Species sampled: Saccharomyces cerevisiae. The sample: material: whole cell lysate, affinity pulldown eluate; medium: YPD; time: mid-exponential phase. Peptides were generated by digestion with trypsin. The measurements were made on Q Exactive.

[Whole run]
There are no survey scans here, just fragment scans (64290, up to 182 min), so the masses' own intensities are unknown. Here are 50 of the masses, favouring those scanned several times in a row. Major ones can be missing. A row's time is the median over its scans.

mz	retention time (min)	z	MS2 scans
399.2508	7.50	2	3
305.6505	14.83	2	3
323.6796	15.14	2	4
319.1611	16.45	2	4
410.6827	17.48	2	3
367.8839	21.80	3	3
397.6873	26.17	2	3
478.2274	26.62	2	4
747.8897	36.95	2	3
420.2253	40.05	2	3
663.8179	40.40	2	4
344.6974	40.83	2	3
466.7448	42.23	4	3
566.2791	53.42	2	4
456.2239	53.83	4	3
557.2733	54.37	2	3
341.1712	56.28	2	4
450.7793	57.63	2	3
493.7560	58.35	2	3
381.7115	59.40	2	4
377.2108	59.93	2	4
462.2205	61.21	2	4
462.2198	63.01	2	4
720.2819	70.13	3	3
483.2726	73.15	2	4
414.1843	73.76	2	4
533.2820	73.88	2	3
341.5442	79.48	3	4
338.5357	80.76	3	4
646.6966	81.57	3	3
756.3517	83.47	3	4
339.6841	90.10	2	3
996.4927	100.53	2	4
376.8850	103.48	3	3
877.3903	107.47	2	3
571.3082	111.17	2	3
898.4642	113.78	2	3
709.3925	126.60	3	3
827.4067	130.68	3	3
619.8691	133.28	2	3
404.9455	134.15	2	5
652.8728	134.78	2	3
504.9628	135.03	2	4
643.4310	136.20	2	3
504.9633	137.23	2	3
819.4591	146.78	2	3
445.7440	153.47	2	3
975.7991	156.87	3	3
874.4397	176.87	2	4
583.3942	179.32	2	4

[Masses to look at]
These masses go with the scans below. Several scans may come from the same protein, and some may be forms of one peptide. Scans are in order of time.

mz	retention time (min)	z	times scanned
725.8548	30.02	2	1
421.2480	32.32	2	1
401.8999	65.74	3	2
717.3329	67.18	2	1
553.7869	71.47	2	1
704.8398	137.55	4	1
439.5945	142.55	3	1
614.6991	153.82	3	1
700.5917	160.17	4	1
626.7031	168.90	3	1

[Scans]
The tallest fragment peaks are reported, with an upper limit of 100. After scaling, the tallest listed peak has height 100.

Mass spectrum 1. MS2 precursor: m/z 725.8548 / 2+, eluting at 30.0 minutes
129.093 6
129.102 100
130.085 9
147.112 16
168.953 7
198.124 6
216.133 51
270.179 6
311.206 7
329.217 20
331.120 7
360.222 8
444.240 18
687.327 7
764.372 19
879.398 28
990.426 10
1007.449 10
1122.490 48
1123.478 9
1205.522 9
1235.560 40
Annotation:
| m/z | ion |
|---|---|
| 147.112 | y1 +K |
| 360.222 | y3 +NV |
| 764.372 | y7 |
| 879.398 | y8 +D |
| 1007.449 | y9 +Q |
| 1122.490 | y10 +D |
| 1235.560 | y11 +L |
| 216.133 | b2 +SK |
| 329.217 | b3 +L |
| 444.240 | b4 +D |
| 687.327 | b6 +QD |
| 1205.522 | b11 |
| 129.102 | y1-H2O |
| 130.085 | y1-NH3 |
| 990.426 | y9-NH3 |
| 198.124 | b2-H2O |
| 311.206 | b3-H2O |
| 331.120 | internal QDS |
Hits:
  SKLDQDSTSENVK	near certain
Source protein: 26S proteasome regulatory subunit RPN2 (RPN2, P32565)

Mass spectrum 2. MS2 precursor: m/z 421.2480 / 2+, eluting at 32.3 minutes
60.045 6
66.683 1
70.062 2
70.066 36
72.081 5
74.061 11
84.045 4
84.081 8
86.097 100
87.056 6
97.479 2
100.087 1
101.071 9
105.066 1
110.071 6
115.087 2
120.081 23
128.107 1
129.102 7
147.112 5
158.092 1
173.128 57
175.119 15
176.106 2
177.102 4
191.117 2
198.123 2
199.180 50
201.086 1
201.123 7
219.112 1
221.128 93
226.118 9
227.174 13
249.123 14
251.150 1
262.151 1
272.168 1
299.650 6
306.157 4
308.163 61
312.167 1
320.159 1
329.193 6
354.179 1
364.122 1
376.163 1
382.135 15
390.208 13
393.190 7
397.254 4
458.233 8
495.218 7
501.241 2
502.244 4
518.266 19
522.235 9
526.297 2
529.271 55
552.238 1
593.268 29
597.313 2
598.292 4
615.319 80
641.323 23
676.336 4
Annotation:
| m/z | ion |
|---|---|
| 175.119 | y1 +R |
| 262.151 | y2 +S |
| 390.208 | y3 +Q |
| 518.266 | y4 +Q |
| 615.319 | y5 +P |
| 308.163 | y5²⁺ |
| 227.174 | b2 +IL |
| 158.092 | y1-NH3 |
| 501.241 | y4-NH3 |
| 597.313 | y5-H2O |
| 598.292 | y5-NH3 |
| 299.650 | y5-NH3²⁺ |
| 199.180 | a2 |
| 198.123 | internal PQ-CO |
| 226.118 | internal PQ |
| 60.045 | immonium S |
| 70.066 | immonium P |
| 84.045 | immonium Q-NH3 |
| 86.097 | immonium L/I |
| 101.071 | immonium Q |
Hits:
  ILPQQSR	near certain
Source protein: 26S proteasome regulatory subunit RPN2 (RPN2, P32565)

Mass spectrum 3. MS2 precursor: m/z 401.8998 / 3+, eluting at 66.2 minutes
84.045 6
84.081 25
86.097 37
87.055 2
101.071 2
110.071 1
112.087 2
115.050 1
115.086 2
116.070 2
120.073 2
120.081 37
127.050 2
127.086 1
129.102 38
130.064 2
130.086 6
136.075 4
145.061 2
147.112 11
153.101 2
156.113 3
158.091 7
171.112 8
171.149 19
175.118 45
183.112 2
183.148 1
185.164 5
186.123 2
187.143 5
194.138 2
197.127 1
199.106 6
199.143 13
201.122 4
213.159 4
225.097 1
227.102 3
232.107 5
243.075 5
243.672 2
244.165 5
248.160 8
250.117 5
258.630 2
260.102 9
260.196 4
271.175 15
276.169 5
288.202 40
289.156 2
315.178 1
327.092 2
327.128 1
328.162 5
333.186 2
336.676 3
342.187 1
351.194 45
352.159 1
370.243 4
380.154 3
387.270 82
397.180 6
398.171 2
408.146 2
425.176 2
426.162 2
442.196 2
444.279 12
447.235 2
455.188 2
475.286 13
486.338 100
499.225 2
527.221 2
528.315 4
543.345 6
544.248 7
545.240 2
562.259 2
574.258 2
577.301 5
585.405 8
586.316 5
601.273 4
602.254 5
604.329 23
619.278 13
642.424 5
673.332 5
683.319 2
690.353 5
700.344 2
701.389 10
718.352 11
Annotation:
| m/z | ion |
|---|---|
| 175.118 | y1 +R |
| 288.202 | y2 +L |
| 387.270 | y3 +V |
| 194.138 | y3²⁺ |
| 486.338 | y4 +V |
| 243.672 | y4²⁺ |
| 585.405 | y5 +V |
| 642.424 | y6 +G |
| 276.169 | b2 +FK |
| 333.186 | b3 +G |
| 447.235 | b4 +N |
| 562.259 | b5 +N[+0.9840] |
| 619.278 | b6 +G |
| 718.352 | b7 +V |
| 158.091 | y1-NH3 |
| 271.175 | y2-NH3 |
| 370.243 | y3-NH3 |
| 315.178 | b3-H2O |
| 544.248 | b5-H2O |
| 601.273 | b6-H2O |
| 602.254 | b6-NH3 |
| 700.344 | b7-H2O |
| 690.353 | a7 |
| 171.149 | internal VV-CO |
| 185.164 | internal VL-CO |
| 186.123 | internal KG |
| 199.143 | internal VV |
| 213.159 | internal VL |
| 84.081 | immonium K-NH3 |
| 86.097 | immonium L/I |
| 87.055 | immonium N |
| 112.087 | immonium R-NH3 |
| 120.081 | immonium F |
Hits:
  FKGNN[+0.9840]GVVVLR	very likely
  FKGN[+0.9840]NGVVVLR	long shot
The site of the modification is ambiguous.
Source protein: 26S proteasome regulatory subunit RPN2 (RPN2, P32565)

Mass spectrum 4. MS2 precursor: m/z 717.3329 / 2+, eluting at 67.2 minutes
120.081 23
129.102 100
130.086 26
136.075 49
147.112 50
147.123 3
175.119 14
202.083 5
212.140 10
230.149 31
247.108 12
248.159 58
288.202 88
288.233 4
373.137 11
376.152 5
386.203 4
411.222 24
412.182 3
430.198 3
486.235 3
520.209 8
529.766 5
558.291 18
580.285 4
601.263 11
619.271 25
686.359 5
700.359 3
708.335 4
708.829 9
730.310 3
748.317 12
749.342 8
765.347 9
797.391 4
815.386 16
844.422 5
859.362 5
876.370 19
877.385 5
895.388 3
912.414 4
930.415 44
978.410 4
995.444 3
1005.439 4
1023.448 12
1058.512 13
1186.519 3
Annotation:
| m/z | ion |
|---|---|
| 147.112 | y1 +K |
| 248.159 | y2 +T |
| 411.222 | y3 +Y |
| 558.291 | y4 +F |
| 686.359 | y5 +Q |
| 815.386 | y6 +E |
| 930.415 | y7 +D |
| 1058.512 | y8 +K |
| 529.766 | y8²⁺ |
| 580.285 | y9²⁺ +T |
| 376.152 | b3 +[-17.0265]-QYT |
| 619.271 | b5 +KD |
| 748.317 | b6 +E |
| 876.370 | b7 +Q |
| 1023.448 | b8 +F |
| 1186.519 | b9 +Y |
| 129.102 | y1-H2O |
| 130.086 | y1-NH3 |
| 230.149 | y2-H2O |
| 797.391 | y6-H2O |
| 912.414 | y7-H2O |
| 486.235 | b4-H2O |
| 601.263 | b5-H2O |
| 730.310 | b6-H2O |
| 859.362 | b7-NH3 |
| 1005.439 | b8-H2O |
| 247.108 | a2 |
| 995.444 | a8 |
| 708.335 | parent-H2O²⁺ |
| 708.829 | parent-NH3²⁺ |
| 373.137 | internal DEQ |
| 120.081 | immonium F |
| 136.075 | immonium Y |
Hits:
  [-17.0265]-QYTKDEQFYTK	near certain
Source protein: 26S proteasome regulatory subunit RPN2 (RPN2, P32565)

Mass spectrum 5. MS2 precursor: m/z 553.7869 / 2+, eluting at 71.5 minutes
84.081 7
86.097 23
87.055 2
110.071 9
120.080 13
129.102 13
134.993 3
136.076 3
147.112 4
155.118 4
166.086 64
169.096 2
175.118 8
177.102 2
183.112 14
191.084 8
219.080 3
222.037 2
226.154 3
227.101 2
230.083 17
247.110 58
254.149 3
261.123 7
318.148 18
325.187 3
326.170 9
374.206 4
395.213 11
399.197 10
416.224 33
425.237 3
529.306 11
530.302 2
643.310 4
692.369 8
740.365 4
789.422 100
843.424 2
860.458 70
Annotation:
| m/z | ion |
|---|---|
| 175.118 | y1 +R |
| 416.224 | y4 +PGS |
| 529.306 | y5 +L |
| 692.369 | y6 +Y |
| 789.422 | y7 +P |
| 395.213 | y7²⁺ |
| 860.458 | y8 +A |
| 247.110 | b2 +VM[+15.9949] |
| 318.148 | b3 +A |
| 399.197 | y4-NH3 |
| 843.424 | y8-NH3 |
| 183.112 | b2-CH4SO |
| 254.149 | b3-CH4SO |
| 169.096 | internal AP |
| 191.084 | internal M[+15.9949]A-CO |
| 219.080 | internal M[+15.9949]A |
| 261.123 | internal PY |
| 374.206 | internal PYL |
| 86.097 | immonium L/I |
| 136.076 | immonium Y |
Hits:
  VM[+15.9949]APYLPGSR	near certain
Source protein: 26S proteasome regulatory subunit RPN2 (RPN2, P32565)

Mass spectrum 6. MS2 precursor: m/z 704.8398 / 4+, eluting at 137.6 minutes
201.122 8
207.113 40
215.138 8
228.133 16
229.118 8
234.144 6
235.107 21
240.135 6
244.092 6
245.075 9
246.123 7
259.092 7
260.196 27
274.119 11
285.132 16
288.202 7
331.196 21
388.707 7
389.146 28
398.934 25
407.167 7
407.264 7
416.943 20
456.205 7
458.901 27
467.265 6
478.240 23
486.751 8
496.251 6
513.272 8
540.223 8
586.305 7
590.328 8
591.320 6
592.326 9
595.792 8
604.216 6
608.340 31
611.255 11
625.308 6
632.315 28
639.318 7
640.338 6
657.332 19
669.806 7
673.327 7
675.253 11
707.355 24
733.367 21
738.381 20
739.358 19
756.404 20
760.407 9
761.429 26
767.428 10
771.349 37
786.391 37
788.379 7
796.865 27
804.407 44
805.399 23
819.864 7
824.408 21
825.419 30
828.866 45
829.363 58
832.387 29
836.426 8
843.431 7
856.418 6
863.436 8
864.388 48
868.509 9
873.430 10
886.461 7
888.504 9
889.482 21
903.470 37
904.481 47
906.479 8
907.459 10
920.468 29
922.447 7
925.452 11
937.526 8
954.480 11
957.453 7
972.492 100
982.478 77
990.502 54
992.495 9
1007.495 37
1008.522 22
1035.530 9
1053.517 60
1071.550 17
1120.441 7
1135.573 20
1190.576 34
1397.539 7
Annotation:
| m/z | ion |
|---|---|
| 260.196 | y2 +IK |
| 407.264 | y3 +F |
| 608.340 | y5 +NS |
| 824.408 | y7 +TD |
| 925.452 | y8 +T |
| 982.478 | y9 +G |
| 1053.517 | y10 +A |
| 1190.576 | y11 +H |
| 595.792 | y11²⁺ |
| 771.349 | y14²⁺ +GFM[+15.9949] |
| 828.866 | y15²⁺ +N[+0.9840] |
| 864.388 | y16²⁺ +A |
| 235.107 | b2 +FS |
| 632.315 | b5 +LFH |
| 733.367 | b6 +T |
| 804.407 | b7 +A |
| 903.470 | b8 +V |
| 990.502 | b9 +S |
| 590.328 | y5-H2O |
| 591.320 | y5-NH3 |
| 907.459 | y8-H2O |
| 739.358 | y14-CH4SO²⁺ |
| 796.865 | y15-CH4SO²⁺ |
| 819.864 | y15-H2O²⁺ |
| 832.387 | y16-CH4SO²⁺ |
| 786.391 | b7-H2O |
| 972.492 | b9-H2O |
| 486.751 | b9-H2O²⁺ |
| 1071.550 | b10-H2O |
| 207.113 | a2 |
| 201.122 | internal SL |
| 244.092 | internal AN[+0.9840]G |
| 285.132 | internal FH |
| 829.363 | y15²⁺+i |
Hits:
  FSLFHTAVSVAN[+0.9840]GFM[+15.9949]HAGTTDNSFIK	near certain
Source protein: 26S proteasome regulatory subunit RPN2 (RPN2, P32565)

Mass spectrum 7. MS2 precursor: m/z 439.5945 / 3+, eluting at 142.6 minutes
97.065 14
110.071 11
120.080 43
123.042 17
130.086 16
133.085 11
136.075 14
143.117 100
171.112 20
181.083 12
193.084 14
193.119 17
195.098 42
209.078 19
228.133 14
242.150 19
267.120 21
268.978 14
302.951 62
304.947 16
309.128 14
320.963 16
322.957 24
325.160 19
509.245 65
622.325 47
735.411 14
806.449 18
Annotation:
| m/z | ion |
|---|---|
| 509.245 | y4 |
| 622.325 | y5 +I |
| 735.411 | y6 +L |
| 806.449 | y7 +A |
| 171.112 | b2 +GL |
| 242.150 | b3 +A |
| 143.117 | a2 |
| 228.133 | internal IN |
| 136.075 | immonium Y |
Hits:
  GLAVGLALINYGR	near certain
Source protein: 26S proteasome regulatory subunit RPN2 (RPN2, P32565)

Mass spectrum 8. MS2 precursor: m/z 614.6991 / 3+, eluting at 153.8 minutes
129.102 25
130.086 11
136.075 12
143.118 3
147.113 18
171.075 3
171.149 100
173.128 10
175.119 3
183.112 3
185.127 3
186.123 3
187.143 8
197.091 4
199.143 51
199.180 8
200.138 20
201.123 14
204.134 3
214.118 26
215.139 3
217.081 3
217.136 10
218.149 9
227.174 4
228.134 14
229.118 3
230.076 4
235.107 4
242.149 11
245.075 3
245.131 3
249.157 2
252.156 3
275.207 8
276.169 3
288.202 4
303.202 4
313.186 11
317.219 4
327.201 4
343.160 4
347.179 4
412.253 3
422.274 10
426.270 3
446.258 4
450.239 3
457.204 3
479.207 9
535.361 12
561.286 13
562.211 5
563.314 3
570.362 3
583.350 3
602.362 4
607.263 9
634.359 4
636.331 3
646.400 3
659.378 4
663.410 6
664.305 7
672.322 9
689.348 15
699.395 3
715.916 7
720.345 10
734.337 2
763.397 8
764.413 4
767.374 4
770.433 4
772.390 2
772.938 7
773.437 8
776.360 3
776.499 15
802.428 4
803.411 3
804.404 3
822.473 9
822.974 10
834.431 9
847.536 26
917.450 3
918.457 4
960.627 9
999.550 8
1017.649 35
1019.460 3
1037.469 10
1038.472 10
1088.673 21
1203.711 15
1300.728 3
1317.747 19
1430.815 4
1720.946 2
Annotation:
| m/z | ion |
|---|---|
| 147.113 | y1 +K |
| 275.207 | y2 +K |
| 422.274 | y3 +F |
| 535.361 | y4 +L |
| 663.410 | y5 +Q |
| 776.499 | y6 +L |
| 847.536 | y7 +A |
| 960.627 | y8 +L |
| 1017.649 | y9 +G |
| 1088.673 | y10 +A |
| 1203.711 | y11 +D |
| 602.362 | y11²⁺ |
| 1317.747 | y12 +N |
| 659.378 | y12²⁺ |
| 1430.815 | y13 +L |
| 715.916 | y13²⁺ |
| 772.938 | y14²⁺ +N |
| 822.473 | y15²⁺ +V |
| 199.143 | b2 +VV |
| 412.253 | b4 +VN |
| 129.102 | y1-H2O |
| 130.086 | y1-NH3 |
| 646.400 | y5-NH3 |
| 1300.728 | y12-NH3 |
| 171.149 | a2 |
| 185.127 | internal LA |
| 186.123 | internal VN-CO |
| 200.138 | internal NL-CO |
| 214.118 | internal VN |
| 228.134 | internal NL |
| 230.076 | internal ND |
| 242.149 | internal LQ |
| 276.169 | internal FK |
| 313.186 | internal VVN |
| 327.201 | internal VNL |
| 343.160 | internal LND |
| 426.270 | internal VVNL |
| 457.204 | internal NLND |
| 773.437 | y14²⁺+i |
| 822.974 | y15²⁺+i |
Hits:
  VVVNLNDAGLALQLFKK	near certain
Source protein: 26S proteasome regulatory subunit RPN2 (RPN2, P32565)

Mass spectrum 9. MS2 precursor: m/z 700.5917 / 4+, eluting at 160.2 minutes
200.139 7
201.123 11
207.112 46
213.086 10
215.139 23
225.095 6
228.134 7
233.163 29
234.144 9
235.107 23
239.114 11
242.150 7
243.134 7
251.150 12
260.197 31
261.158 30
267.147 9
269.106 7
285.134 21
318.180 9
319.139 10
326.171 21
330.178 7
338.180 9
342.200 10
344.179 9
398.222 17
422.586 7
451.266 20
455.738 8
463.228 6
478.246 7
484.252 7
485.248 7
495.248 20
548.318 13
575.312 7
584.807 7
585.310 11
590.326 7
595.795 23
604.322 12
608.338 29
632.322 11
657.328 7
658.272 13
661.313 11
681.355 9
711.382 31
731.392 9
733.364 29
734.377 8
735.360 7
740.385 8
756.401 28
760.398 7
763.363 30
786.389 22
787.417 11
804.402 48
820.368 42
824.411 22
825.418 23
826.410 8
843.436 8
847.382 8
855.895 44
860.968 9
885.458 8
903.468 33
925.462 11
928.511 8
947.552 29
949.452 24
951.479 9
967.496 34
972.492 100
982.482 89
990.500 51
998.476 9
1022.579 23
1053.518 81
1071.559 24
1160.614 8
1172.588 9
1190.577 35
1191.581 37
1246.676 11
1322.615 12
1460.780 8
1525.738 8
Against scan 6, the neutral mass is about 16.99 Da lighter. Recurring here: scan 6's y2, y5, y7, y8, y9, y10, y11 and y11²⁺. Shifted by that mass, divided by the ion's charge: that scan's y15²⁺ to 820.368, y16²⁺ to 855.895.
Annotation:
| m/z | ion |
|---|---|
| 260.197 | y2 +IK |
| 608.338 | y5 +NSF |
| 824.411 | y7 +TD |
| 925.462 | y8 +T |
| 463.228 | y8²⁺ |
| 982.482 | y9 +G |
| 1053.518 | y10 +A |
| 1190.577 | y11 +H |
| 595.795 | y11²⁺ |
| 661.313 | y12²⁺ +M |
| 763.363 | y14²⁺ +GF |
| 820.368 | y15²⁺ +N |
| 855.895 | y16²⁺ +A |
| 998.476 | y19²⁺ +VSV |
| 235.107 | b2 +FS |
| 632.322 | b5 +LFH |
| 733.364 | b6 +T |
| 804.402 | b7 +A |
| 903.468 | b8 +V |
| 990.500 | b9 +S |
| 1160.614 | b11 +VA |
| 847.382 | b24³⁺ |
| 590.326 | y5-H2O |
| 330.178 | b3-H2O |
| 786.389 | b7-H2O |
| 885.458 | b8-H2O |
| 972.492 | b9-H2O |
| 1071.559 | b10-H2O |
| 657.328 | b13-H2O²⁺ |
| 207.112 | a2 |
| 604.322 | a5 |
| 201.123 | internal SL |
| 233.163 | internal LF-CO |
| 239.114 | internal HT |
| 261.158 | internal LF |
| 269.106 | internal MH |
| 285.134 | internal FH |
| 319.139 | internal NGF |
| 485.248 | internal SLFH |
| 825.418 | y7+i |
| 1191.581 | y11+i |
Hits:
  FSLFHTAVSVANGFMHAGTTDNSFIK	near certain
Source protein: 26S proteasome regulatory subunit RPN2 (RPN2, P32565)

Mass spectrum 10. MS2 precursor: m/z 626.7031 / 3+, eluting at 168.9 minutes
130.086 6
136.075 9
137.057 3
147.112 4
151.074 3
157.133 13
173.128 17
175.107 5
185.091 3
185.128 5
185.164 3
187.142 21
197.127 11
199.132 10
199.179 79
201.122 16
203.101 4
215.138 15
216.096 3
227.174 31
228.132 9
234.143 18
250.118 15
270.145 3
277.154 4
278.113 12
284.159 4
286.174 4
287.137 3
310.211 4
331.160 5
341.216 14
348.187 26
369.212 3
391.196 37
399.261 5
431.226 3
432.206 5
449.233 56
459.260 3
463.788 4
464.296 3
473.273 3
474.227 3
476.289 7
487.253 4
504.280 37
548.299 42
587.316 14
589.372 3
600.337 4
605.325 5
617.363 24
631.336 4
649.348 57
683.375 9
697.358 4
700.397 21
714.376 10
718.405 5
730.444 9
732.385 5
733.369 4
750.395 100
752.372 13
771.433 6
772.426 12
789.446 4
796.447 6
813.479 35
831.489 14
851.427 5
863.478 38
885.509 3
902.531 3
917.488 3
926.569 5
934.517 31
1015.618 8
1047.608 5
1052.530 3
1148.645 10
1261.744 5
Annotation:
| m/z | ion |
|---|---|
| 147.112 | y1 +K |
| 234.143 | y2 +S |
| 348.187 | y3 +N |
| 449.233 | y4 +T |
| 548.299 | y5 +V |
| 649.348 | y6 +T |
| 750.395 | y7 +T |
| 863.478 | y8 +I |
| 934.517 | y9 +A |
| 1047.608 | y10 +L |
| 1148.645 | y11 +T |
| 227.174 | b2 +II |
| 341.216 | b3 +N |
| 504.280 | b4 +Y |
| 617.363 | b5 +L |
| 730.444 | b6 +L |
| 831.489 | b7 +T |
| 1015.618 | b9 +LA |
| 130.086 | y1-NH3 |
| 331.160 | y3-NH3 |
| 431.226 | y4-H2O |
| 432.206 | y4-NH3 |
| 631.336 | y6-H2O |
| 732.385 | y7-H2O |
| 733.369 | y7-NH3 |
| 917.488 | y9-NH3 |
| 487.253 | b4-NH3 |
| 600.337 | b5-NH3 |
| 813.479 | b7-H2O |
| 926.569 | b8-H2O |
| 199.179 | a2 |
| 157.133 | internal LA-CO |
| 173.128 | internal TV-CO |
| 175.107 | internal TT-CO |
| 185.091 | internal TT-H2O |
| 185.128 | internal LA |
| 187.142 | internal LT-CO |
| 197.127 | internal LT-H2O |
| 201.122 | internal TV |
| 203.101 | internal TT |
| 215.138 | internal LT |
| 216.096 | internal TN |
| 228.132 | internal IN |
| 250.118 | internal NY-CO |
| 277.154 | internal YL |
| 278.113 | internal NY |
| 286.174 | internal TLA |
| 391.196 | internal INY |
| 399.261 | internal LTLA |
| 136.075 | immonium Y |
Hits:
  IINYLLTLAITTVTNSK	near certain
Source protein: 26S proteasome regulatory subunit RPN2 (RPN2, P32565)

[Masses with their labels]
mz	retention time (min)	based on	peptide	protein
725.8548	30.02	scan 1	SKLDQDSTSENVK	RPN2
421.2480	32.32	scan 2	ILPQQSR	RPN2
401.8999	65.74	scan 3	FKGNN[+0.9840]GVVVLR (site uncertain)	RPN2
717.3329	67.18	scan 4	[-17.0265]-QYTKDEQFYTK	RPN2
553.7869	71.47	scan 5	VM[+15.9949]APYLPGSR	RPN2
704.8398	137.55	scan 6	FSLFHTAVSVAN[+0.9840]GFM[+15.9949]HAGTTDNSFIK	RPN2
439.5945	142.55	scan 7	GLAVGLALINYGR	RPN2
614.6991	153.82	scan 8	VVVNLNDAGLALQLFKK	RPN2
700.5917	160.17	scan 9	FSLFHTAVSVANGFMHAGTTDNSFIK	RPN2
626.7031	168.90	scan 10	IINYLLTLAITTVTNSK	RPN2

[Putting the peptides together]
- Scans 1, 2, 3, 4, 5, 6, 7, 8, 9 and 10: 9 peptides of 26S proteasome regulatory subunit RPN2 (RPN2, P32565). These scans cover residues 116-126, 172-201, 228-244, 325-350, 385-394, 516-528, 874-880 and 896-906 of its 945 residues.